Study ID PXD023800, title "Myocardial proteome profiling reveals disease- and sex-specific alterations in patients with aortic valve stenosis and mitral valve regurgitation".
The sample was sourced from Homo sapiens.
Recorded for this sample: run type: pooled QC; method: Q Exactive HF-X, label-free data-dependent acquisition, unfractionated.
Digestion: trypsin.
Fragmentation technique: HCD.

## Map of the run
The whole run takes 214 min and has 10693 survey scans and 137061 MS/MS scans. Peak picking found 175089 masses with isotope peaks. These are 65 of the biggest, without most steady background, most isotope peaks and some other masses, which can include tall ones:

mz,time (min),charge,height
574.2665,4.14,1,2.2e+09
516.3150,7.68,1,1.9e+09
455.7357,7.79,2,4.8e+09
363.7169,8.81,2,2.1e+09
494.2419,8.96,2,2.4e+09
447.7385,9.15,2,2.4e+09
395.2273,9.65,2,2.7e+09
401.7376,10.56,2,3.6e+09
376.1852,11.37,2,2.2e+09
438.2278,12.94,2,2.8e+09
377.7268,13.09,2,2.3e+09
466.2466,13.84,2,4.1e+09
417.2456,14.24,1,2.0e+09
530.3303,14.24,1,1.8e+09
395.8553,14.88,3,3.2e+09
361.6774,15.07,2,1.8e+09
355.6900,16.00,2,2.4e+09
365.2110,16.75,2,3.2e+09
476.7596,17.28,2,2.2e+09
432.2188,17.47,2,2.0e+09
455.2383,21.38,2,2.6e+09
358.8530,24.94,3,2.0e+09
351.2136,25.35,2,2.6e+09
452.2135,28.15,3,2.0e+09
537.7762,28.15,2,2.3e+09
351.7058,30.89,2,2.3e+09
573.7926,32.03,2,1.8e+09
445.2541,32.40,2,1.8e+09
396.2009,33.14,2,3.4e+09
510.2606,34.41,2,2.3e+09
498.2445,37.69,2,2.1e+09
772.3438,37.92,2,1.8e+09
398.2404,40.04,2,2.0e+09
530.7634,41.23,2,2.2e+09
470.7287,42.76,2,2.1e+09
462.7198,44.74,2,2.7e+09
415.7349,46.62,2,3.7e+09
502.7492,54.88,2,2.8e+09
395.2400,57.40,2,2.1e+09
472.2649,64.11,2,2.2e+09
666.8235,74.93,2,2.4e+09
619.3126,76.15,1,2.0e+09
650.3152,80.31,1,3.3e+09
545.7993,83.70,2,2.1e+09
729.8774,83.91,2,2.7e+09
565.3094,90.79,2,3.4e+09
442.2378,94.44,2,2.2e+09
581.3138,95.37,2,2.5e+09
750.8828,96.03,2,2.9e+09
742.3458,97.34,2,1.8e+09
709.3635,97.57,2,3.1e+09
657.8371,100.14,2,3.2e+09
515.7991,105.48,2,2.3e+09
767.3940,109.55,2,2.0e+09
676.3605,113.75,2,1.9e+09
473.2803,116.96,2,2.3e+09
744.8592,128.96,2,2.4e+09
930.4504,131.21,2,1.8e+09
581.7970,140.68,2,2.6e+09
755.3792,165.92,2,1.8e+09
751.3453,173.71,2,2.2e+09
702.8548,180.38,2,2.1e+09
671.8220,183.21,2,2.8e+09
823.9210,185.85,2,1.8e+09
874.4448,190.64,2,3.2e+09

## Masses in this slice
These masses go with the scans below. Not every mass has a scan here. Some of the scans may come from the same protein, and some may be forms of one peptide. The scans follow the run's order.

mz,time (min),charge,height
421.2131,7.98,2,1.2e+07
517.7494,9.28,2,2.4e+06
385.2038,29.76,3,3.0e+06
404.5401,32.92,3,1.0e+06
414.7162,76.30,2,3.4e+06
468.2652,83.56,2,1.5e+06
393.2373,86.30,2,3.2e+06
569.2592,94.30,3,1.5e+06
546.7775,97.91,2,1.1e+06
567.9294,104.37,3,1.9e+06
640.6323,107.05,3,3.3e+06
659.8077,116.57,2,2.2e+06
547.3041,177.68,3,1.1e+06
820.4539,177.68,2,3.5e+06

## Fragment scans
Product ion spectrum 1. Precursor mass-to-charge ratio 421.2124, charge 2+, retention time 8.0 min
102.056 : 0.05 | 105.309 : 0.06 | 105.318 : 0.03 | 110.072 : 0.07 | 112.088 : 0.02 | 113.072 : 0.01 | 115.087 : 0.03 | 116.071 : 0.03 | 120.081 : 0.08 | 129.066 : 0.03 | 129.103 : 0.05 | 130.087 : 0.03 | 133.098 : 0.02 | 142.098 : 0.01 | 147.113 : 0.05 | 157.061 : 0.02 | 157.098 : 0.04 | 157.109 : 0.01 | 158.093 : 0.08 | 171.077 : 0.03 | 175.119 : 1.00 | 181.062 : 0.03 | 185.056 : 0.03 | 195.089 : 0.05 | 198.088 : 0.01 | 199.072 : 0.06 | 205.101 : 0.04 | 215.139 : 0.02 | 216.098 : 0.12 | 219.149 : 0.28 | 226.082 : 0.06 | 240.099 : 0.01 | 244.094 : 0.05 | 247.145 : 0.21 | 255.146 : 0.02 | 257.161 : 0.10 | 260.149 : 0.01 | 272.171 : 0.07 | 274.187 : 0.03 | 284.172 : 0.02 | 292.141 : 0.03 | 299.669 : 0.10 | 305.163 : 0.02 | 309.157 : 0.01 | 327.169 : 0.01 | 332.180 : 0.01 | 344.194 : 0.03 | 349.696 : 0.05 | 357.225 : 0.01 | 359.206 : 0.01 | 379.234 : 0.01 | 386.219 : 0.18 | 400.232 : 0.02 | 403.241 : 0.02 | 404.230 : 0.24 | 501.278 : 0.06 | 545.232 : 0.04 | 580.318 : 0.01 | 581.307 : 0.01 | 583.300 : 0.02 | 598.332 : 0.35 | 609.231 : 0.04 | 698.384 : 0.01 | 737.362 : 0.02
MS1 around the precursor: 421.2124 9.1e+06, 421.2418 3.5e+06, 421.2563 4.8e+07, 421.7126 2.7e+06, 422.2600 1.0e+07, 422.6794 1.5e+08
What it could be:
* NEPTQPR (0.98)
Fragment ions:
102.056 : 0.05 "imm. E" | 105.309 : 0.06 "unassigned" | 105.318 : 0.03 "unassigned" | 110.072 : 0.07 "unassigned" | 112.088 : 0.02 "imm. R-NH3" | 113.072 : 0.01 "unassigned" | 115.087 : 0.03 "unassigned" | 116.071 : 0.03 "unassigned" | 120.081 : 0.08 "unassigned" | 129.066 : 0.03 "unassigned" | 129.103 : 0.05 "unassigned" | 130.087 : 0.03 "unassigned" | 133.098 : 0.02 "unassigned" | 142.098 : 0.01 "unassigned" | 147.113 : 0.05 "unassigned" | 157.061 : 0.02 "unassigned" | 157.098 : 0.04 "unassigned" | 157.109 : 0.01 "y1-H2O" | 158.093 : 0.08 "y1-NH3" | 171.077 : 0.03 "unassigned" | 175.119 : 1.00 "y1" | 181.062 : 0.03 "unassigned" | 185.056 : 0.03 "unassigned" | 195.089 : 0.05 "unassigned" | 198.088 : 0.01 "unassigned" | 199.072 : 0.06 "unassigned" | 205.101 : 0.04 "unassigned" | 215.139 : 0.02 "unassigned" | 216.098 : 0.12 "a2" | 219.149 : 0.28 "unassigned" | 226.082 : 0.06 "b2-H2O" | 240.099 : 0.01 "unassigned" | 244.094 : 0.05 "b2" | 247.145 : 0.21 "unassigned" | 255.146 : 0.02 "y2-NH3" | 257.161 : 0.10 "unassigned" | 260.149 : 0.01 "unassigned" | 272.171 : 0.07 "y2" | 274.187 : 0.03 "unassigned" | 284.172 : 0.02 "unassigned" | 292.141 : 0.03 "unassigned" | 299.669 : 0.10 "y5++" | 305.163 : 0.02 "unassigned" | 309.157 : 0.01 "int PTQ-H2O" | 327.169 : 0.01 "int PTQ" | 332.180 : 0.01 "unassigned" | 344.194 : 0.03 "unassigned" | 349.696 : 0.05 "unassigned" | 357.225 : 0.01 "unassigned" | 359.206 : 0.01 "unassigned" | 379.234 : 0.01 "unassigned" | 386.219 : 0.18 "unassigned" | 400.232 : 0.02 "y3" | 403.241 : 0.02 "unassigned" | 404.230 : 0.24 "unassigned" | 501.278 : 0.06 "y4" | 545.232 : 0.04 "unassigned" | 580.318 : 0.01 "y5-H2O" | 581.307 : 0.01 "y5-NH3" | 583.300 : 0.02 "unassigned" | 598.332 : 0.35 "y5" | 609.231 : 0.04 "unassigned" | 698.384 : 0.01 "unassigned" | 737.362 : 0.02 "unassigned"

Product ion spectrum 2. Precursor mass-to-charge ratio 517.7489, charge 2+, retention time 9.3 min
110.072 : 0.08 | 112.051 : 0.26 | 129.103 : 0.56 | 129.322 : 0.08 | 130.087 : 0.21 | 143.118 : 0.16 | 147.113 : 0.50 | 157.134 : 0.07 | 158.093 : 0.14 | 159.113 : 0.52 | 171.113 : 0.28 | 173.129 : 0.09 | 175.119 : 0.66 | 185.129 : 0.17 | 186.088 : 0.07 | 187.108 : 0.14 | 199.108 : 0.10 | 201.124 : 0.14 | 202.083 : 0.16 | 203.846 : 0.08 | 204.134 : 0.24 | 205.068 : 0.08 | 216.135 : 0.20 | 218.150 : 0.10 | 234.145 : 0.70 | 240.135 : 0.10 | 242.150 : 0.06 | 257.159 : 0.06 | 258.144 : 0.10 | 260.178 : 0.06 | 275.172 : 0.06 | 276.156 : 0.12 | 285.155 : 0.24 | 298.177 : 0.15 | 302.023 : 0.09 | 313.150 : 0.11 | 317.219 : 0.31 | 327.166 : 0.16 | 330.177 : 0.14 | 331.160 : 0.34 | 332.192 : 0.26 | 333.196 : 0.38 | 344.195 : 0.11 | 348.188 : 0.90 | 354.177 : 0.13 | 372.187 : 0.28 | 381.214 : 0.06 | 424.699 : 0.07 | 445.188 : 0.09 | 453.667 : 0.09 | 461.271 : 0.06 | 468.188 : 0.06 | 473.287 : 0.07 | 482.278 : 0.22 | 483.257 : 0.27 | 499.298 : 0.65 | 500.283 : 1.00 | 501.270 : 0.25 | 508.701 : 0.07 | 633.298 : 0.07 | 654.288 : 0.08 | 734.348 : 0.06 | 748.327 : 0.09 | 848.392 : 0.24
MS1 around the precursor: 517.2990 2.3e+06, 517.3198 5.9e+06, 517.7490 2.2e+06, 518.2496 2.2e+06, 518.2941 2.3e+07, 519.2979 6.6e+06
What it could be:
* SVNTHDYAK (0.99)
Fragment ions:
110.072 : 0.08 "imm. H" | 112.051 : 0.26 "unassigned" | 129.103 : 0.56 "y1-H2O" | 129.322 : 0.08 "unassigned" | 130.087 : 0.21 "y1-NH3" | 143.118 : 0.16 "unassigned" | 147.113 : 0.50 "y1" | 157.134 : 0.07 "unassigned" | 158.093 : 0.14 "unassigned" | 159.113 : 0.52 "a2" | 171.113 : 0.28 "unassigned" | 173.129 : 0.09 "unassigned" | 175.119 : 0.66 "unassigned" | 185.129 : 0.17 "unassigned" | 186.088 : 0.07 "unassigned" | 187.108 : 0.14 "b2" | 199.108 : 0.10 "unassigned" | 201.124 : 0.14 "y2-NH3" | 202.083 : 0.16 "unassigned" | 203.846 : 0.08 "unassigned" | 204.134 : 0.24 "unassigned" | 205.068 : 0.08 "unassigned" | 216.135 : 0.20 "unassigned" | 218.150 : 0.10 "y2" | 234.145 : 0.70 "unassigned" | 240.135 : 0.10 "unassigned" | 242.150 : 0.06 "unassigned" | 257.159 : 0.06 "unassigned" | 258.144 : 0.10 "unassigned" | 260.178 : 0.06 "unassigned" | 275.172 : 0.06 "unassigned" | 276.156 : 0.12 "unassigned" | 285.155 : 0.24 "unassigned" | 298.177 : 0.15 "unassigned" | 302.023 : 0.09 "unassigned" | 313.150 : 0.11 "unassigned" | 317.219 : 0.31 "unassigned" | 327.166 : 0.16 "unassigned" | 330.177 : 0.14 "unassigned" | 331.160 : 0.34 "unassigned" | 332.192 : 0.26 "unassigned" | 333.196 : 0.38 "unassigned" | 344.195 : 0.11 "unassigned" | 348.188 : 0.90 "unassigned" | 354.177 : 0.13 "unassigned" | 372.187 : 0.28 "unassigned" | 381.214 : 0.06 "y3" | 424.699 : 0.07 "y7++" | 445.188 : 0.09 "unassigned" | 453.667 : 0.09 "unassigned" | 461.271 : 0.06 "unassigned" | 468.188 : 0.06 "unassigned" | 473.287 : 0.07 "unassigned" | 482.278 : 0.22 "unassigned" | 483.257 : 0.27 "unassigned" | 499.298 : 0.65 "unassigned" | 500.283 : 1.00 "unassigned" | 501.270 : 0.25 "unassigned" | 508.701 : 0.07 "unassigned" | 633.298 : 0.07 "y5" | 654.288 : 0.08 "b6" | 734.348 : 0.06 "y6" | 748.327 : 0.09 "unassigned" | 848.392 : 0.24 "y7"

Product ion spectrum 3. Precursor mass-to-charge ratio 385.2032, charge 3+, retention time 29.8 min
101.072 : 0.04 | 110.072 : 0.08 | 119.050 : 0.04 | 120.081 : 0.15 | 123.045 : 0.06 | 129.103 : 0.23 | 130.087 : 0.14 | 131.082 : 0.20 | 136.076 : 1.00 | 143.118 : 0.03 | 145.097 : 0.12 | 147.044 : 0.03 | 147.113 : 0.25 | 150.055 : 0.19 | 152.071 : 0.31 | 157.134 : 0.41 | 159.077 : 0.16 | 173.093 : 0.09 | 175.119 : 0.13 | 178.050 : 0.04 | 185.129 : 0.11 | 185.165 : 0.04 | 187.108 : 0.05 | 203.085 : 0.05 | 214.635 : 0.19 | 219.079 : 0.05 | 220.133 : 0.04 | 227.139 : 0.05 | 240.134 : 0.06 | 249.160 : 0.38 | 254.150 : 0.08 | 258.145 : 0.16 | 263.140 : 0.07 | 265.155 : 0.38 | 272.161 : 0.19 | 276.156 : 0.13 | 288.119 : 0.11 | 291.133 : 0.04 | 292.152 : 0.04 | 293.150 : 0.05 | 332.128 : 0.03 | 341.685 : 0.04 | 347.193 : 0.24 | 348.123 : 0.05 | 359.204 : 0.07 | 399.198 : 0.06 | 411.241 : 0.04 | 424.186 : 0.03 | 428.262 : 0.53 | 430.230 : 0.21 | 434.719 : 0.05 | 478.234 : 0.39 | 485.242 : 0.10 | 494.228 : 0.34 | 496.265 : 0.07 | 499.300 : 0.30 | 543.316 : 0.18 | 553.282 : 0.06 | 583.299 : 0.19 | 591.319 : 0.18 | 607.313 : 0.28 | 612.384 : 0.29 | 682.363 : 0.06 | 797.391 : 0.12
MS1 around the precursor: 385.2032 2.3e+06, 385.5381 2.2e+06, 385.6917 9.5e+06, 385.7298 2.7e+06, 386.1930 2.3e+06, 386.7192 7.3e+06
What it could be:
* AITADVSHSPR (0.99)
Fragment ions:
101.072 : 0.04 "unassigned" | 110.072 : 0.08 "imm. H" | 119.050 : 0.04 "unassigned" | 120.081 : 0.15 "unassigned" | 123.045 : 0.06 "unassigned" | 129.103 : 0.23 "unassigned" | 130.087 : 0.14 "unassigned" | 131.082 : 0.20 "unassigned" | 136.076 : 1.00 "unassigned" | 143.118 : 0.03 "unassigned" | 145.097 : 0.12 "unassigned" | 147.044 : 0.03 "unassigned" | 147.113 : 0.25 "unassigned" | 150.055 : 0.19 "unassigned" | 152.071 : 0.31 "unassigned" | 157.134 : 0.41 "a2" | 159.077 : 0.16 "unassigned" | 173.093 : 0.09 "unassigned" | 175.119 : 0.13 "y1" | 178.050 : 0.04 "unassigned" | 185.129 : 0.11 "b2" | 185.165 : 0.04 "unassigned" | 187.108 : 0.05 "unassigned" | 203.085 : 0.05 "unassigned" | 214.635 : 0.19 "unassigned" | 219.079 : 0.05 "unassigned" | 220.133 : 0.04 "unassigned" | 227.139 : 0.05 "unassigned" | 240.134 : 0.06 "unassigned" | 249.160 : 0.38 "unassigned" | 254.150 : 0.08 "unassigned" | 258.145 : 0.16 "unassigned" | 263.140 : 0.07 "unassigned" | 265.155 : 0.38 "unassigned" | 272.161 : 0.19 "unassigned" | 276.156 : 0.13 "unassigned" | 288.119 : 0.11 "unassigned" | 291.133 : 0.04 "unassigned" | 292.152 : 0.04 "y5++" | 293.150 : 0.05 "unassigned" | 332.128 : 0.03 "unassigned" | 341.685 : 0.04 "y6++" | 347.193 : 0.24 "unassigned" | 348.123 : 0.05 "unassigned" | 359.204 : 0.07 "y3" | 399.198 : 0.06 "y7++" | 411.241 : 0.04 "unassigned" | 424.186 : 0.03 "unassigned" | 428.262 : 0.53 "unassigned" | 430.230 : 0.21 "unassigned" | 434.719 : 0.05 "y8++" | 478.234 : 0.39 "unassigned" | 485.242 : 0.10 "y9++" | 494.228 : 0.34 "unassigned" | 496.265 : 0.07 "y4" | 499.300 : 0.30 "unassigned" | 543.316 : 0.18 "unassigned" | 553.282 : 0.06 "unassigned" | 583.299 : 0.19 "y5" | 591.319 : 0.18 "unassigned" | 607.313 : 0.28 "unassigned" | 612.384 : 0.29 "unassigned" | 682.363 : 0.06 "y6" | 797.391 : 0.12 "y7"

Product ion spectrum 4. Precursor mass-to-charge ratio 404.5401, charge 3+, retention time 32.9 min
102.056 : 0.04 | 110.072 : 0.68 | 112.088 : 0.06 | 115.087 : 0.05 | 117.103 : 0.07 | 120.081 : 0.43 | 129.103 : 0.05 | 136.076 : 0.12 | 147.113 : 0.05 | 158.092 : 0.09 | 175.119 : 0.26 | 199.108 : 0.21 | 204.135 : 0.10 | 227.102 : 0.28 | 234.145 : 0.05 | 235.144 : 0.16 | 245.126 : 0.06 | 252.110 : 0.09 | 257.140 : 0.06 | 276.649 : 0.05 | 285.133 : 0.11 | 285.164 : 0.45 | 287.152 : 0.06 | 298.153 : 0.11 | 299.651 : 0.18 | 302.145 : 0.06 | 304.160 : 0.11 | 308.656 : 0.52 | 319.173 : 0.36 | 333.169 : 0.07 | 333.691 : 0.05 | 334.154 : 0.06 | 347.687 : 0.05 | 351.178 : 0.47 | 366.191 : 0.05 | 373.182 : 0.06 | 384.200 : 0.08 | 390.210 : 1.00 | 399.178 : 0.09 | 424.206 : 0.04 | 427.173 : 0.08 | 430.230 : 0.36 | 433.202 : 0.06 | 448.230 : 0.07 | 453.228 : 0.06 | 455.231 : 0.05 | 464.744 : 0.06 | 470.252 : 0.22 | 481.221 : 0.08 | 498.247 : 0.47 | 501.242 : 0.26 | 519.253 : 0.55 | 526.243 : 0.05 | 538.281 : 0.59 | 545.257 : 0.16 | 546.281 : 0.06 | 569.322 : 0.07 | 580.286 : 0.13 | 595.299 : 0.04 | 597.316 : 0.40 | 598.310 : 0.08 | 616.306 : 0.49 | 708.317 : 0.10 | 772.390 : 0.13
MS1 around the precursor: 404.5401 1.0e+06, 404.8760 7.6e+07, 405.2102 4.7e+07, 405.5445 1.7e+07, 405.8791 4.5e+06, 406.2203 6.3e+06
What it could be: unidentified

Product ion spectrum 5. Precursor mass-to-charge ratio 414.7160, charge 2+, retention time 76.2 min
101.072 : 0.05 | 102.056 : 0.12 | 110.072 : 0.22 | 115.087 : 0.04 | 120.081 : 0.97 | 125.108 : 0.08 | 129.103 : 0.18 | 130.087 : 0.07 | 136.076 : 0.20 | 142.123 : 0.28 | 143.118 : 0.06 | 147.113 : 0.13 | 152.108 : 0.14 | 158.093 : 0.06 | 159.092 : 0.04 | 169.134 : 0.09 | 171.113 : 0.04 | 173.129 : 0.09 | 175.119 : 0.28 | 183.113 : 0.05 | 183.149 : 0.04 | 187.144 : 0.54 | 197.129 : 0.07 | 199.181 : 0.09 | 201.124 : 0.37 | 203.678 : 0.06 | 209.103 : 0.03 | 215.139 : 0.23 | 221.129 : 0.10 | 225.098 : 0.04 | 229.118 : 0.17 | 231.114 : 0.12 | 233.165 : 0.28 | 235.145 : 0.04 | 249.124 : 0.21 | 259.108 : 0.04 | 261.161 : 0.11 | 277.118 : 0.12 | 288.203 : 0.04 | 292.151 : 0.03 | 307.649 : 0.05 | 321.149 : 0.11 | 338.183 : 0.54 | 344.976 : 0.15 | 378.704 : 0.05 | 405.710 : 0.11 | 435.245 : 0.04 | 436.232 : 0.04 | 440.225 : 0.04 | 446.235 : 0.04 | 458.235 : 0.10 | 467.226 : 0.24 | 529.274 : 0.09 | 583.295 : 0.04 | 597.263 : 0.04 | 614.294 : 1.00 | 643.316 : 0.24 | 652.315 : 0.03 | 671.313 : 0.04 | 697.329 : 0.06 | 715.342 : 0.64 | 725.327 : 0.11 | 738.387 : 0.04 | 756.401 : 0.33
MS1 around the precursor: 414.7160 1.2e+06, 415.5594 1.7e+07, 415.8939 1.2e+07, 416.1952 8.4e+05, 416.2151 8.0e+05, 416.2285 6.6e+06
What it could be: no reliable match

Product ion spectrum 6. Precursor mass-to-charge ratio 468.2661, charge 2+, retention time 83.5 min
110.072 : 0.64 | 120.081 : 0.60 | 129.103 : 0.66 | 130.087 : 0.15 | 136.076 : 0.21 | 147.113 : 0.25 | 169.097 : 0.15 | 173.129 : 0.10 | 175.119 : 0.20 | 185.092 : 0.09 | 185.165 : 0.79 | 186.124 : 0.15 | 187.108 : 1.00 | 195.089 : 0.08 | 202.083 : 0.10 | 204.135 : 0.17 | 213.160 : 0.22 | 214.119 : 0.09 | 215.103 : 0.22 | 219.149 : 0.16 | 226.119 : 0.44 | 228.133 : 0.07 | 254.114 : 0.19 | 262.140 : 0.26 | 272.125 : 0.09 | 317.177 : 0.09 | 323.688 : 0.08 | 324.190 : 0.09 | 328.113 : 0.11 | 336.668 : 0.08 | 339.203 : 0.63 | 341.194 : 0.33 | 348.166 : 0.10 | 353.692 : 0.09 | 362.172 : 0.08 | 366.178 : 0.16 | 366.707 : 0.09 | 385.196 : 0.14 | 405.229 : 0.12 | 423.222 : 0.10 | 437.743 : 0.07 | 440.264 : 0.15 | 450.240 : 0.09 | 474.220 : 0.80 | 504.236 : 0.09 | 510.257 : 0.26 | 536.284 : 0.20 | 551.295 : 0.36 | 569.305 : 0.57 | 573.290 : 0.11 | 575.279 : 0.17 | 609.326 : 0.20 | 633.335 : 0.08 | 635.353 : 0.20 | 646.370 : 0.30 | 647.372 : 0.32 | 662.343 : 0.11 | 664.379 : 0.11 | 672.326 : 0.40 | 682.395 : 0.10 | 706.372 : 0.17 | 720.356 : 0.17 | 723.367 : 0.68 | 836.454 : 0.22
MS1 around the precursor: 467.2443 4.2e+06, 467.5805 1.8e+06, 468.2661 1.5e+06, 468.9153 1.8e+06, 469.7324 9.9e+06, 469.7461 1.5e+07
What it could be:
* VLNVSFEK (0.99)
Fragment ions:
110.072 : 0.64 "unassigned" | 120.081 : 0.60 "imm. F" | 129.103 : 0.66 "y1-H2O" | 130.087 : 0.15 "y1-NH3" | 136.076 : 0.21 "unassigned" | 147.113 : 0.25 "y1" | 169.097 : 0.15 "unassigned" | 173.129 : 0.10 "unassigned" | 175.119 : 0.20 "unassigned" | 185.092 : 0.09 "unassigned" | 185.165 : 0.79 "a2" | 186.124 : 0.15 "unassigned" | 187.108 : 1.00 "unassigned" | 195.089 : 0.08 "unassigned" | 202.083 : 0.10 "unassigned" | 204.135 : 0.17 "unassigned" | 213.160 : 0.22 "b2" | 214.119 : 0.09 "unassigned" | 215.103 : 0.22 "unassigned" | 219.149 : 0.16 "unassigned" | 226.119 : 0.44 "unassigned" | 228.133 : 0.07 "unassigned" | 254.114 : 0.19 "unassigned" | 262.140 : 0.26 "unassigned" | 272.125 : 0.09 "unassigned" | 317.177 : 0.09 "unassigned" | 323.688 : 0.08 "unassigned" | 324.190 : 0.09 "unassigned" | 328.113 : 0.11 "unassigned" | 336.668 : 0.08 "unassigned" | 339.203 : 0.63 "unassigned" | 341.194 : 0.33 "unassigned" | 348.166 : 0.10 "unassigned" | 353.692 : 0.09 "unassigned" | 362.172 : 0.08 "unassigned" | 366.178 : 0.16 "unassigned" | 366.707 : 0.09 "unassigned" | 385.196 : 0.14 "unassigned" | 405.229 : 0.12 "unassigned" | 423.222 : 0.10 "y3" | 437.743 : 0.07 "unassigned" | 440.264 : 0.15 "unassigned" | 450.240 : 0.09 "unassigned" | 474.220 : 0.80 "unassigned" | 504.236 : 0.09 "unassigned" | 510.257 : 0.26 "y4" | 536.284 : 0.20 "unassigned" | 551.295 : 0.36 "unassigned" | 569.305 : 0.57 "unassigned" | 573.290 : 0.11 "unassigned" | 575.279 : 0.17 "unassigned" | 609.326 : 0.20 "y5" | 633.335 : 0.08 "unassigned" | 635.353 : 0.20 "unassigned" | 646.370 : 0.30 "unassigned" | 647.372 : 0.32 "unassigned" | 662.343 : 0.11 "unassigned" | 664.379 : 0.11 "unassigned" | 672.326 : 0.40 "unassigned" | 682.395 : 0.10 "unassigned" | 706.372 : 0.17 "unassigned" | 720.356 : 0.17 "unassigned" | 723.367 : 0.68 "y6" | 836.454 : 0.22 "y7"
Likely interfering peptide: DVFVPDDK [z=2] - 215.103 = b2, 262.140 = y2, 362.172 = b3, 474.220 = y4, 573.290 = y5, 720.356 = y6

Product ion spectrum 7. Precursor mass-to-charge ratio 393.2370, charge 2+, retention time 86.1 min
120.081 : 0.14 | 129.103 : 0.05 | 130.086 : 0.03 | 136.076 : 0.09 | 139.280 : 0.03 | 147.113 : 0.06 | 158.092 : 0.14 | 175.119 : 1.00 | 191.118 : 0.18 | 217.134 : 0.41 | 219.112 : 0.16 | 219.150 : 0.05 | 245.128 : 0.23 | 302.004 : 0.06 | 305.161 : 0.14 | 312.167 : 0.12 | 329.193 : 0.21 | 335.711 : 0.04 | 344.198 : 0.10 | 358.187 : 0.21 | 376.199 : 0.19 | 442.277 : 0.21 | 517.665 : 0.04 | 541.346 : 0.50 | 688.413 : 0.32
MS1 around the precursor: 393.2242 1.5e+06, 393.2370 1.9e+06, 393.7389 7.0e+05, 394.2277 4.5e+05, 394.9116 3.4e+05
What it could be:
* PFVIPGR (0.99)
Fragment ions:
120.081 : 0.14 "imm. F" | 129.103 : 0.05 "unassigned" | 130.086 : 0.03 "unassigned" | 136.076 : 0.09 "unassigned" | 139.280 : 0.03 "unassigned" | 147.113 : 0.06 "unassigned" | 158.092 : 0.14 "y1-NH3" | 175.119 : 1.00 "y1" | 191.118 : 0.18 "unassigned" | 217.134 : 0.41 "a2" | 219.112 : 0.16 "unassigned" | 219.150 : 0.05 "unassigned" | 245.128 : 0.23 "b2" | 302.004 : 0.06 "unassigned" | 305.161 : 0.14 "unassigned" | 312.167 : 0.12 "y3-NH3" | 329.193 : 0.21 "y3" | 335.711 : 0.04 "unassigned" | 344.198 : 0.10 "b3" | 358.187 : 0.21 "unassigned" | 376.199 : 0.19 "unassigned" | 442.277 : 0.21 "y4" | 517.665 : 0.04 "unassigned" | 541.346 : 0.50 "y5" | 688.413 : 0.32 "y6"

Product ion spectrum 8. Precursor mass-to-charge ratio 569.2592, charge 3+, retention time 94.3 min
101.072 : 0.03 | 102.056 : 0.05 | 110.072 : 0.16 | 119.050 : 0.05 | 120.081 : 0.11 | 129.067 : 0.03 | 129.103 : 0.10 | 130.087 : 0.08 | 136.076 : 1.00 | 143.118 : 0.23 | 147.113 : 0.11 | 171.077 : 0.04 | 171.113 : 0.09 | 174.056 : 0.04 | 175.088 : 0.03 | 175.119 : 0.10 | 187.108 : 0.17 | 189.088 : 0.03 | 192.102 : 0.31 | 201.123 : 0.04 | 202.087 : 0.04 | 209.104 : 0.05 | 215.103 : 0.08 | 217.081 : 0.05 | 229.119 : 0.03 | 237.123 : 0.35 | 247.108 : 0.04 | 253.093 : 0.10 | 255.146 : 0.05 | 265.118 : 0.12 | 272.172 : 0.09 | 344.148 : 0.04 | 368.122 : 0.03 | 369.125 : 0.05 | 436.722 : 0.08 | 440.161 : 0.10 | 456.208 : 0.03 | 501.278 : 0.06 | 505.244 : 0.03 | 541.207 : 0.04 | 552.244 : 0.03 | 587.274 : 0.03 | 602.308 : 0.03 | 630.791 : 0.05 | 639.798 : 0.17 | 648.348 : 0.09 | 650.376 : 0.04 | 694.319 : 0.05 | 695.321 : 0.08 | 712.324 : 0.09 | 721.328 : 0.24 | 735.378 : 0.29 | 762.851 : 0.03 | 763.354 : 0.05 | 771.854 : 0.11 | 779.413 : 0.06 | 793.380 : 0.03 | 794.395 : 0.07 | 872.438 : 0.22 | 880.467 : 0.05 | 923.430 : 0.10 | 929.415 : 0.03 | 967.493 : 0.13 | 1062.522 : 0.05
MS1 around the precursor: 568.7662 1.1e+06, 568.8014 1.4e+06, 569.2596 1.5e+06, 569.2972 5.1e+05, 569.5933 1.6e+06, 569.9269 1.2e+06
What it could be:
* YTYSEW(kyn)HSFTQPR (0.90)
Fragment ions:
101.072 : 0.03 "imm. Q" | 102.056 : 0.05 "imm. E" | 110.072 : 0.16 "imm. H" | 119.050 : 0.05 "unassigned" | 120.081 : 0.11 "imm. F" | 129.067 : 0.03 "unassigned" | 129.103 : 0.10 "unassigned" | 130.087 : 0.08 "unassigned" | 136.076 : 1.00 "imm. Y" | 143.118 : 0.23 "unassigned" | 147.113 : 0.11 "unassigned" | 171.077 : 0.04 "unassigned" | 171.113 : 0.09 "unassigned" | 174.056 : 0.04 "unassigned" | 175.088 : 0.03 "unassigned" | 175.119 : 0.10 "y1" | 187.108 : 0.17 "unassigned" | 189.088 : 0.03 "int SE-CO" | 192.102 : 0.31 "unassigned" | 201.123 : 0.04 "unassigned" | 202.087 : 0.04 "unassigned" | 209.104 : 0.05 "unassigned" | 215.103 : 0.08 "unassigned" | 217.081 : 0.05 "int SE" | 229.119 : 0.03 "unassigned" | 237.123 : 0.35 "a2" | 247.108 : 0.04 "b2-H2O" | 253.093 : 0.10 "unassigned" | 255.146 : 0.05 "y2-NH3" | 265.118 : 0.12 "b2" | 272.172 : 0.09 "y2" | 344.148 : 0.04 "unassigned" | 368.122 : 0.03 "unassigned" | 369.125 : 0.05 "unassigned" | 436.722 : 0.08 "y7++" | 440.161 : 0.10 "unassigned" | 456.208 : 0.03 "unassigned" | 501.278 : 0.06 "y4" | 505.244 : 0.03 "unassigned" | 541.207 : 0.04 "unassigned" | 552.244 : 0.03 "unassigned" | 587.274 : 0.03 "y9-H2O++" | 602.308 : 0.03 "unassigned" | 630.791 : 0.05 "y10-H2O++" | 639.798 : 0.17 "y10++" | 648.348 : 0.09 "y5" | 650.376 : 0.04 "unassigned" | 694.319 : 0.05 "unassigned" | 695.321 : 0.08 "unassigned" | 712.324 : 0.09 "y11-H2O++" | 721.328 : 0.24 "y11++" | 735.378 : 0.29 "y6" | 762.851 : 0.03 "y12-H2O++" | 763.354 : 0.05 "y12-H2O++ M+1" | 771.854 : 0.11 "y12++" | 779.413 : 0.06 "unassigned" | 793.380 : 0.03 "unassigned" | 794.395 : 0.07 "unassigned" | 872.438 : 0.22 "y7" | 880.467 : 0.05 "unassigned" | 923.430 : 0.10 "unassigned" | 929.415 : 0.03 "unassigned" | 967.493 : 0.13 "unassigned" | 1062.522 : 0.05 "y8"

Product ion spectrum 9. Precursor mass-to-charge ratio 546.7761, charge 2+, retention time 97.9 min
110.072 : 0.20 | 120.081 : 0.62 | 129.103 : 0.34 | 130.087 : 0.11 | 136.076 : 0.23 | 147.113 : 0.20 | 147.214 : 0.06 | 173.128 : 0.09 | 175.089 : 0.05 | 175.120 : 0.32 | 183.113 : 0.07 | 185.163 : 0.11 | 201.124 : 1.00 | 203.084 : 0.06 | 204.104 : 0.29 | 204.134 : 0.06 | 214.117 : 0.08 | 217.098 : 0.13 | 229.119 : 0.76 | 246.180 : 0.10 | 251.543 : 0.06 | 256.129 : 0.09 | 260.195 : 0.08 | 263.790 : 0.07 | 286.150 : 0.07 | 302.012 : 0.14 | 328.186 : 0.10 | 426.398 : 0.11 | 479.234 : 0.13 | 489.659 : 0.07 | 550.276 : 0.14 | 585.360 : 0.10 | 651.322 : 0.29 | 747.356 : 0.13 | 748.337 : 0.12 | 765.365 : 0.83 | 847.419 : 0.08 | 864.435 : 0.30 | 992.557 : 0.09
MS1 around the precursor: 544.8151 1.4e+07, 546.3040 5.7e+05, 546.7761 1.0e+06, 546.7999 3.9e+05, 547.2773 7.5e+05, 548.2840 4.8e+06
What it could be:
* DLVNTANW(kyn)R (0.90)
Fragment ions:
110.072 : 0.20 "unassigned" | 120.081 : 0.62 "unassigned" | 129.103 : 0.34 "unassigned" | 130.087 : 0.11 "unassigned" | 136.076 : 0.23 "unassigned" | 147.113 : 0.20 "unassigned" | 147.214 : 0.06 "unassigned" | 173.128 : 0.09 "unassigned" | 175.089 : 0.05 "unassigned" | 175.120 : 0.32 "y1" | 183.113 : 0.07 "unassigned" | 185.163 : 0.11 "unassigned" | 201.124 : 1.00 "a2" | 203.084 : 0.06 "unassigned" | 204.104 : 0.29 "unassigned" | 204.134 : 0.06 "unassigned" | 214.117 : 0.08 "int VN" | 217.098 : 0.13 "unassigned" | 229.119 : 0.76 "b2" | 246.180 : 0.10 "unassigned" | 251.543 : 0.06 "unassigned" | 256.129 : 0.09 "unassigned" | 260.195 : 0.08 "unassigned" | 263.790 : 0.07 "unassigned" | 286.150 : 0.07 "unassigned" | 302.012 : 0.14 "unassigned" | 328.186 : 0.10 "b3" | 426.398 : 0.11 "unassigned" | 479.234 : 0.13 "y3" | 489.659 : 0.07 "unassigned" | 550.276 : 0.14 "y4" | 585.360 : 0.10 "unassigned" | 651.322 : 0.29 "y5" | 747.356 : 0.13 "y6-H2O" | 748.337 : 0.12 "y6-NH3" | 765.365 : 0.83 "y6" | 847.419 : 0.08 "unassigned" | 864.435 : 0.30 "y7" | 992.557 : 0.09 "unassigned"

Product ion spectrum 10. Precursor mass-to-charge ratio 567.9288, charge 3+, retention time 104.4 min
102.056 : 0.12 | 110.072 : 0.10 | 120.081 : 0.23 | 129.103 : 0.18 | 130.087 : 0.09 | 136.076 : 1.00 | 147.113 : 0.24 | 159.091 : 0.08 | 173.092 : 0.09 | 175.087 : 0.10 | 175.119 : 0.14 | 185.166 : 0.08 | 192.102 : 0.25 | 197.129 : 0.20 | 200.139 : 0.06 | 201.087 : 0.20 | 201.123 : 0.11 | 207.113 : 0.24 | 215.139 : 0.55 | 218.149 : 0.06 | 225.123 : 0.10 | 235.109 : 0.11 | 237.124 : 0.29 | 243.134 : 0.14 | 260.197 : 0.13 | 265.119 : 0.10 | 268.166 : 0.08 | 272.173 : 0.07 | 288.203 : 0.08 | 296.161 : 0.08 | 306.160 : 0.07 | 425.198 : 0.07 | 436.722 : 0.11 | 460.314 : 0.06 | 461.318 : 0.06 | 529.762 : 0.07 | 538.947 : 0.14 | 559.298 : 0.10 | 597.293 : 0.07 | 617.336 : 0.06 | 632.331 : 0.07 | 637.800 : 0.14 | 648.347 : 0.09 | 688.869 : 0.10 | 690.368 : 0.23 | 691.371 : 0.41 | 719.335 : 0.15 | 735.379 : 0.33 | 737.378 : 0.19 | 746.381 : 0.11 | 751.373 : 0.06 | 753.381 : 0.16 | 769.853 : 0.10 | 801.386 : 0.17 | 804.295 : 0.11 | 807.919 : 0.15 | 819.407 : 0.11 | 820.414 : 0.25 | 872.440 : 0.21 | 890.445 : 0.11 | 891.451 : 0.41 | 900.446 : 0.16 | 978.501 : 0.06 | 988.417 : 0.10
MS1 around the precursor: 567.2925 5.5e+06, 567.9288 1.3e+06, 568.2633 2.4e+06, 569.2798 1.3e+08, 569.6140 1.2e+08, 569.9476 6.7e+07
Compared with scan 8, the neutral mass is about 3.99 Da lighter. Shared peaks include that scan's b2, y1, y2, y5, y6, y7 and y7++. Shifted by that mass, divided by the ion's charge: that scan's y10++ to 637.800, y11++ to 719.335, y12++ to 769.853.
What it could be:
* YTYSEWHSFTQPR (0.99)
Fragment ions:
102.056 : 0.12 "imm. E" | 110.072 : 0.10 "imm. H" | 120.081 : 0.23 "imm. F" | 129.103 : 0.18 "unassigned" | 130.087 : 0.09 "unassigned" | 136.076 : 1.00 "imm. Y" | 147.113 : 0.24 "unassigned" | 159.091 : 0.08 "imm. W" | 173.092 : 0.09 "unassigned" | 175.087 : 0.10 "unassigned" | 175.119 : 0.14 "y1" | 185.166 : 0.08 "unassigned" | 192.102 : 0.25 "unassigned" | 197.129 : 0.20 "unassigned" | 200.139 : 0.06 "unassigned" | 201.087 : 0.20 "unassigned" | 201.123 : 0.11 "unassigned" | 207.113 : 0.24 "unassigned" | 215.139 : 0.55 "unassigned" | 218.149 : 0.06 "unassigned" | 225.123 : 0.10 "unassigned" | 235.109 : 0.11 "unassigned" | 237.124 : 0.29 "a2" | 243.134 : 0.14 "unassigned" | 260.197 : 0.13 "unassigned" | 265.119 : 0.10 "b2" | 268.166 : 0.08 "unassigned" | 272.173 : 0.07 "y2" | 288.203 : 0.08 "unassigned" | 296.161 : 0.08 "unassigned" | 306.160 : 0.07 "unassigned" | 425.198 : 0.07 "unassigned" | 436.722 : 0.11 "y7++" | 460.314 : 0.06 "unassigned" | 461.318 : 0.06 "unassigned" | 529.762 : 0.07 "y8++" | 538.947 : 0.14 "unassigned" | 559.298 : 0.10 "unassigned" | 597.293 : 0.07 "unassigned" | 617.336 : 0.06 "unassigned" | 632.331 : 0.07 "unassigned" | 637.800 : 0.14 "y10++" | 648.347 : 0.09 "y5" | 688.869 : 0.10 "unassigned" | 690.368 : 0.23 "unassigned" | 691.371 : 0.41 "unassigned" | 719.335 : 0.15 "y11++" | 735.379 : 0.33 "y6" | 737.378 : 0.19 "unassigned" | 746.381 : 0.11 "unassigned" | 751.373 : 0.06 "unassigned" | 753.381 : 0.16 "unassigned" | 769.853 : 0.10 "y12++" | 801.386 : 0.17 "unassigned" | 804.295 : 0.11 "unassigned" | 807.919 : 0.15 "unassigned" | 819.407 : 0.11 "unassigned" | 820.414 : 0.25 "unassigned" | 872.440 : 0.21 "y7" | 890.445 : 0.11 "unassigned" | 891.451 : 0.41 "unassigned" | 900.446 : 0.16 "unassigned" | 978.501 : 0.06 "unassigned" | 988.417 : 0.10 "unassigned"

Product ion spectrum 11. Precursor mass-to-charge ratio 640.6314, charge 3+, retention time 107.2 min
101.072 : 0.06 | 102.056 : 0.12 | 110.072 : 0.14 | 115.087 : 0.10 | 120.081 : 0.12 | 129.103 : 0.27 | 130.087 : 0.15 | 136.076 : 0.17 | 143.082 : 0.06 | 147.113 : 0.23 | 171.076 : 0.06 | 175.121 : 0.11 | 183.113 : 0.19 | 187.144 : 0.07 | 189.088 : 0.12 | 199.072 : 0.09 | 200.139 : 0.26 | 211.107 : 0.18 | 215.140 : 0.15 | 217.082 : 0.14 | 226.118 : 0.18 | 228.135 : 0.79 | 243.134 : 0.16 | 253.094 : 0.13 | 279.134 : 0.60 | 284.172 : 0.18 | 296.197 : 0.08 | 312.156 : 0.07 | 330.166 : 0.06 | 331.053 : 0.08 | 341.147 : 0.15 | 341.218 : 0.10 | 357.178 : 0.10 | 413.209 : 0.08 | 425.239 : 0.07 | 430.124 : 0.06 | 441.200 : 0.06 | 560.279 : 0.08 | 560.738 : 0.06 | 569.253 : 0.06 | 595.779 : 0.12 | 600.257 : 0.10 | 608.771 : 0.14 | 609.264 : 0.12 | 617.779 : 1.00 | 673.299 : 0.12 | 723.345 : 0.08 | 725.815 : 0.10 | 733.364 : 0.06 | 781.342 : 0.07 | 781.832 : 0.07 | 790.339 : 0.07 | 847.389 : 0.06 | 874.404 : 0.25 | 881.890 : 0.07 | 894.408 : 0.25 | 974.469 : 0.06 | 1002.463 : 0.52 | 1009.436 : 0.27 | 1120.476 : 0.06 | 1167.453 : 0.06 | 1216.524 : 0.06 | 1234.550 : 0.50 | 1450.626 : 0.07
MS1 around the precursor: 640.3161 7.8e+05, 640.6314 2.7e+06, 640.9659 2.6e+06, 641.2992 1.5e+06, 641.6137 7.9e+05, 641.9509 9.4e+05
What it could be:
* INLESEPQDGNYFEHK (0.99)
Fragment ions:
101.072 : 0.06 "imm. Q" | 102.056 : 0.12 "imm. E" | 110.072 : 0.14 "imm. H" | 115.087 : 0.10 "unassigned" | 120.081 : 0.12 "imm. F" | 129.103 : 0.27 "y1-H2O" | 130.087 : 0.15 "y1-NH3" | 136.076 : 0.17 "imm. Y" | 143.082 : 0.06 "unassigned" | 147.113 : 0.23 "y1" | 171.076 : 0.06 "unassigned" | 175.121 : 0.11 "unassigned" | 183.113 : 0.19 "unassigned" | 187.144 : 0.07 "unassigned" | 189.088 : 0.12 "int ES-CO" | 199.072 : 0.09 "int ES-H2O" | 200.139 : 0.26 "a2" | 211.107 : 0.18 "b2-NH3" | 215.140 : 0.15 "int LE-CO" | 217.082 : 0.14 "int ES" | 226.118 : 0.18 "int PQ" | 228.135 : 0.79 "b2" | 243.134 : 0.16 "int LE" | 253.094 : 0.13 "unassigned" | 279.134 : 0.60 "unassigned" | 284.172 : 0.18 "y2" | 296.197 : 0.08 "unassigned" | 312.156 : 0.07 "int LES-H2O" | 330.166 : 0.06 "int LES" | 331.053 : 0.08 "unassigned" | 341.147 : 0.15 "int PQD" | 341.218 : 0.10 "b3" | 357.178 : 0.10 "int NLE" | 413.209 : 0.08 "unassigned" | 425.239 : 0.07 "unassigned" | 430.124 : 0.06 "unassigned" | 441.200 : 0.06 "unassigned" | 560.279 : 0.08 "y4" | 560.738 : 0.06 "y9-NH3++" | 569.253 : 0.06 "y9++" | 595.779 : 0.12 "unassigned" | 600.257 : 0.10 "unassigned" | 608.771 : 0.14 "y10-H2O++" | 609.264 : 0.12 "y10-NH3++" | 617.779 : 1.00 "y10++" | 673.299 : 0.12 "y11-H2O++" | 723.345 : 0.08 "y5" | 725.815 : 0.10 "y12++" | 733.364 : 0.06 "unassigned" | 781.342 : 0.07 "unassigned" | 781.832 : 0.07 "y13-NH3++" | 790.339 : 0.07 "y13++" | 847.389 : 0.06 "unassigned" | 874.404 : 0.25 "unassigned" | 881.890 : 0.07 "unassigned" | 894.408 : 0.25 "y7" | 974.469 : 0.06 "unassigned" | 1002.463 : 0.52 "unassigned" | 1009.436 : 0.27 "y8" | 1120.476 : 0.06 "y9-NH3" | 1167.453 : 0.06 "unassigned" | 1216.524 : 0.06 "unassigned" | 1234.550 : 0.50 "y10" | 1450.626 : 0.07 "y12"

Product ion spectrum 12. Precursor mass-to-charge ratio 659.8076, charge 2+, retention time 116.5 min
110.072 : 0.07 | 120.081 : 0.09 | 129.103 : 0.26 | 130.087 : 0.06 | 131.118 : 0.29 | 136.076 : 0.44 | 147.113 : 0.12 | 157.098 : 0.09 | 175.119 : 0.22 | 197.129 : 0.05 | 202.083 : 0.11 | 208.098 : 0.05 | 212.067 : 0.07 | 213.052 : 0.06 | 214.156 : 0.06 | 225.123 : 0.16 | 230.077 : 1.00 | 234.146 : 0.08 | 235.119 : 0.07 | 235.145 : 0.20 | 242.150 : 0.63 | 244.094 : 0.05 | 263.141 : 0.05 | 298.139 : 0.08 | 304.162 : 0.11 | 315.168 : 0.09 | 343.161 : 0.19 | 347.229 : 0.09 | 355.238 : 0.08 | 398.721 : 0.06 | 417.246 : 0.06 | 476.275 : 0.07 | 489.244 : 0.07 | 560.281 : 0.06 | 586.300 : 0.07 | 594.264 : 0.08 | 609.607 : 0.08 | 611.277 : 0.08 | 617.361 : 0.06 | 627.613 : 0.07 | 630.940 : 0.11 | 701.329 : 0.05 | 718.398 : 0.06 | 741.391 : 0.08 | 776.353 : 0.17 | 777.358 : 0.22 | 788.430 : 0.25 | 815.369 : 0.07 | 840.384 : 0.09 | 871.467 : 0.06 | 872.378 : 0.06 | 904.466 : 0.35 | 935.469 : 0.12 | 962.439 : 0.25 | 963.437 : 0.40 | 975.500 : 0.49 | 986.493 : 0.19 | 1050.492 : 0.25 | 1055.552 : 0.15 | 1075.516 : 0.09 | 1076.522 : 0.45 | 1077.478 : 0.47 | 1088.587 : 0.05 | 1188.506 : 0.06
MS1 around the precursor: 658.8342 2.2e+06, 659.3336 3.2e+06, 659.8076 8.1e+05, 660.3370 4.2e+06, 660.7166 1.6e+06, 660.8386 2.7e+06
What it could be:
* IQDFNDTFYR (0.99)
Fragment ions:
110.072 : 0.07 "unassigned" | 120.081 : 0.09 "imm. F" | 129.103 : 0.26 "unassigned" | 130.087 : 0.06 "unassigned" | 131.118 : 0.29 "unassigned" | 136.076 : 0.44 "imm. Y" | 147.113 : 0.12 "unassigned" | 157.098 : 0.09 "unassigned" | 175.119 : 0.22 "y1" | 197.129 : 0.05 "unassigned" | 202.083 : 0.11 "unassigned" | 208.098 : 0.05 "unassigned" | 212.067 : 0.07 "unassigned" | 213.052 : 0.06 "unassigned" | 214.156 : 0.06 "a2" | 225.123 : 0.16 "b2-NH3" | 230.077 : 1.00 "unassigned" | 234.146 : 0.08 "unassigned" | 235.119 : 0.07 "unassigned" | 235.145 : 0.20 "unassigned" | 242.150 : 0.63 "b2" | 244.094 : 0.05 "unassigned" | 263.141 : 0.05 "unassigned" | 298.139 : 0.08 "unassigned" | 304.162 : 0.11 "unassigned" | 315.168 : 0.09 "unassigned" | 343.161 : 0.19 "unassigned" | 347.229 : 0.09 "unassigned" | 355.238 : 0.08 "unassigned" | 398.721 : 0.06 "unassigned" | 417.246 : 0.06 "unassigned" | 476.275 : 0.07 "unassigned" | 489.244 : 0.07 "unassigned" | 560.281 : 0.06 "unassigned" | 586.300 : 0.07 "y4" | 594.264 : 0.08 "y9-H2O++" | 609.607 : 0.08 "unassigned" | 611.277 : 0.08 "unassigned" | 617.361 : 0.06 "unassigned" | 627.613 : 0.07 "unassigned" | 630.940 : 0.11 "unassigned" | 701.329 : 0.05 "y5" | 718.398 : 0.06 "unassigned" | 741.391 : 0.08 "unassigned" | 776.353 : 0.17 "unassigned" | 777.358 : 0.22 "unassigned" | 788.430 : 0.25 "unassigned" | 815.369 : 0.07 "y6" | 840.384 : 0.09 "unassigned" | 871.467 : 0.06 "unassigned" | 872.378 : 0.06 "unassigned" | 904.466 : 0.35 "unassigned" | 935.469 : 0.12 "unassigned" | 962.439 : 0.25 "y7" | 963.437 : 0.40 "unassigned" | 975.500 : 0.49 "unassigned" | 986.493 : 0.19 "unassigned" | 1050.492 : 0.25 "unassigned" | 1055.552 : 0.15 "unassigned" | 1075.516 : 0.09 "unassigned" | 1076.522 : 0.45 "unassigned" | 1077.478 : 0.47 "y8" | 1088.587 : 0.05 "unassigned" | 1188.506 : 0.06 "y9-NH3"
Likely interfering peptide: GVIDM(ox)GNSLIER [z=2] - 157.098 = b2, 304.162 = y2, 417.246 = y3, 617.361 = y5, 788.430 = y7, 935.469 = y8, 1050.492 = y9

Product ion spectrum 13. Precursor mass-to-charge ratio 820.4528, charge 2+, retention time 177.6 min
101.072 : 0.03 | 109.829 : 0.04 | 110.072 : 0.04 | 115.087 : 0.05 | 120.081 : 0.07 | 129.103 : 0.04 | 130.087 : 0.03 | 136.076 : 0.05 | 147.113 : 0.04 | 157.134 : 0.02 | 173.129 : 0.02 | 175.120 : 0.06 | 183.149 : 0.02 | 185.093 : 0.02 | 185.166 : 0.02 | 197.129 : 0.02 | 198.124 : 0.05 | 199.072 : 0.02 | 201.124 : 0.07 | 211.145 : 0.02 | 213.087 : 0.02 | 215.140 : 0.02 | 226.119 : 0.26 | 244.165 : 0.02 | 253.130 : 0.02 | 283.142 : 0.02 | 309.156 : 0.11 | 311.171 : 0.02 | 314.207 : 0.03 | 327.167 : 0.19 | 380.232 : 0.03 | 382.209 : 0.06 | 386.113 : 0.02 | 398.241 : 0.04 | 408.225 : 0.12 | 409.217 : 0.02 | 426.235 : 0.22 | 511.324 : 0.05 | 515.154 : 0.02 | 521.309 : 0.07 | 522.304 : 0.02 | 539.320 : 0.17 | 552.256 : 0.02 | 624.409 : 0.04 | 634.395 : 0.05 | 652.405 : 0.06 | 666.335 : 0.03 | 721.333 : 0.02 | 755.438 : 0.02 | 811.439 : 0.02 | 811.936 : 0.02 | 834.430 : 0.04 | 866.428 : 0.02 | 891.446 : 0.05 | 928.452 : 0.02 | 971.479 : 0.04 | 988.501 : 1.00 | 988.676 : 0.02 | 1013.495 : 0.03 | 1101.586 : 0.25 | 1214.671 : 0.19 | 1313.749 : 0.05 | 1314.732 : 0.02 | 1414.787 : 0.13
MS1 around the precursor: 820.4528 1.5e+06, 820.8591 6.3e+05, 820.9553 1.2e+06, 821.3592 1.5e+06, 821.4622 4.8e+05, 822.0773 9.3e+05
What it could be:
* PQTVILPGPAPW(kyn)GFR (0.85)
Fragment ions:
101.072 : 0.03 "imm. Q" | 109.829 : 0.04 "unassigned" | 110.072 : 0.04 "unassigned" | 115.087 : 0.05 "unassigned" | 120.081 : 0.07 "imm. F" | 129.103 : 0.04 "unassigned" | 130.087 : 0.03 "unassigned" | 136.076 : 0.05 "unassigned" | 147.113 : 0.04 "unassigned" | 157.134 : 0.02 "unassigned" | 173.129 : 0.02 "int TV-CO" | 175.120 : 0.06 "y1" | 183.149 : 0.02 "int LP-CO" | 185.093 : 0.02 "unassigned" | 185.166 : 0.02 "unassigned" | 197.129 : 0.02 "unassigned" | 198.124 : 0.05 "a2" | 199.072 : 0.02 "unassigned" | 201.124 : 0.07 "int TV" | 211.145 : 0.02 "int LP" | 213.087 : 0.02 "unassigned" | 215.140 : 0.02 "unassigned" | 226.119 : 0.26 "b2" | 244.165 : 0.02 "unassigned" | 253.130 : 0.02 "unassigned" | 283.142 : 0.02 "unassigned" | 309.156 : 0.11 "b3-H2O" | 311.171 : 0.02 "unassigned" | 314.207 : 0.03 "int TVI" | 327.167 : 0.19 "b3" | 380.232 : 0.03 "unassigned" | 382.209 : 0.06 "unassigned" | 386.113 : 0.02 "unassigned" | 398.241 : 0.04 "a4" | 408.225 : 0.12 "b4-H2O" | 409.217 : 0.02 "unassigned" | 426.235 : 0.22 "b4" | 511.324 : 0.05 "a5" | 515.154 : 0.02 "unassigned" | 521.309 : 0.07 "b5-H2O" | 522.304 : 0.02 "unassigned" | 539.320 : 0.17 "b5" | 552.256 : 0.02 "y4-NH3" | 624.409 : 0.04 "a6" | 634.395 : 0.05 "b6-H2O" | 652.405 : 0.06 "b6" | 666.335 : 0.03 "y5" | 721.333 : 0.02 "unassigned" | 755.438 : 0.02 "unassigned" | 811.439 : 0.02 "unassigned" | 811.936 : 0.02 "precursor-NH3++" | 834.430 : 0.04 "y7" | 866.428 : 0.02 "unassigned" | 891.446 : 0.05 "y8" | 928.452 : 0.02 "unassigned" | 971.479 : 0.04 "y9-NH3" | 988.501 : 1.00 "y9" | 988.676 : 0.02 "unassigned" | 1013.495 : 0.03 "unassigned" | 1101.586 : 0.25 "y10" | 1214.671 : 0.19 "y11" | 1313.749 : 0.05 "y12" | 1314.732 : 0.02 "unassigned" | 1414.787 : 0.13 "y13"

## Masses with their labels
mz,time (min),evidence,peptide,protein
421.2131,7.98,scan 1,NEPTQPR,PDLIM3
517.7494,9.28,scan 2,SVNTHDYAK,MATN2
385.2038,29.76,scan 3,AITADVSHSPR,PPP1R3A
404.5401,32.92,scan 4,unassigned,-
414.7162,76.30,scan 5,unassigned,-
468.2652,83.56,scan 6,VLNVSFEK,PPP1R3A
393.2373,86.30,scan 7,PFVIPGR,PDLIM3
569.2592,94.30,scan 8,YTYSEW(kyn)HSFTQPR,DSC2 (or a close relative)
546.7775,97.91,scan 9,DLVNTANW(kyn)R,DSC2
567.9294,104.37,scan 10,YTYSEWHSFTQPR,DSC2 (or a close relative)
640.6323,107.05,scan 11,INLESEPQDGNYFEHK,PDLIM3
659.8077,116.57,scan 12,IQDFNDTFYR,UBA3
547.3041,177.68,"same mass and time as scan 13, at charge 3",PQTVILPGPAPW(kyn)GFR,PDLIM3
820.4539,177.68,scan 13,PQTVILPGPAPW(kyn)GFR,PDLIM3

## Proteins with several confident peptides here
- Scans 1, 7, 11 and 13: 4 peptides of PDZ and LIM domain protein 3 (PDLIM3, Q53GG5). These scans cover residues 2-16, 103-118, 125-131 and 242-248 of its 364 residues.
- Scans 3 and 6: 2 peptides of Protein phosphatase 1 regulatory subunit 3A (PPP1R3A, Q16821). These scans cover residues 148-155 and 576-586 of its 1122 residues.
- Scans 8, 9 and 10: 2 peptides of Desmocollin-2 (DSC2, Q02487). These scans cover residues 382-390 and 821-833 of its 901 residues. 1 of the peptides could also come from a close relative.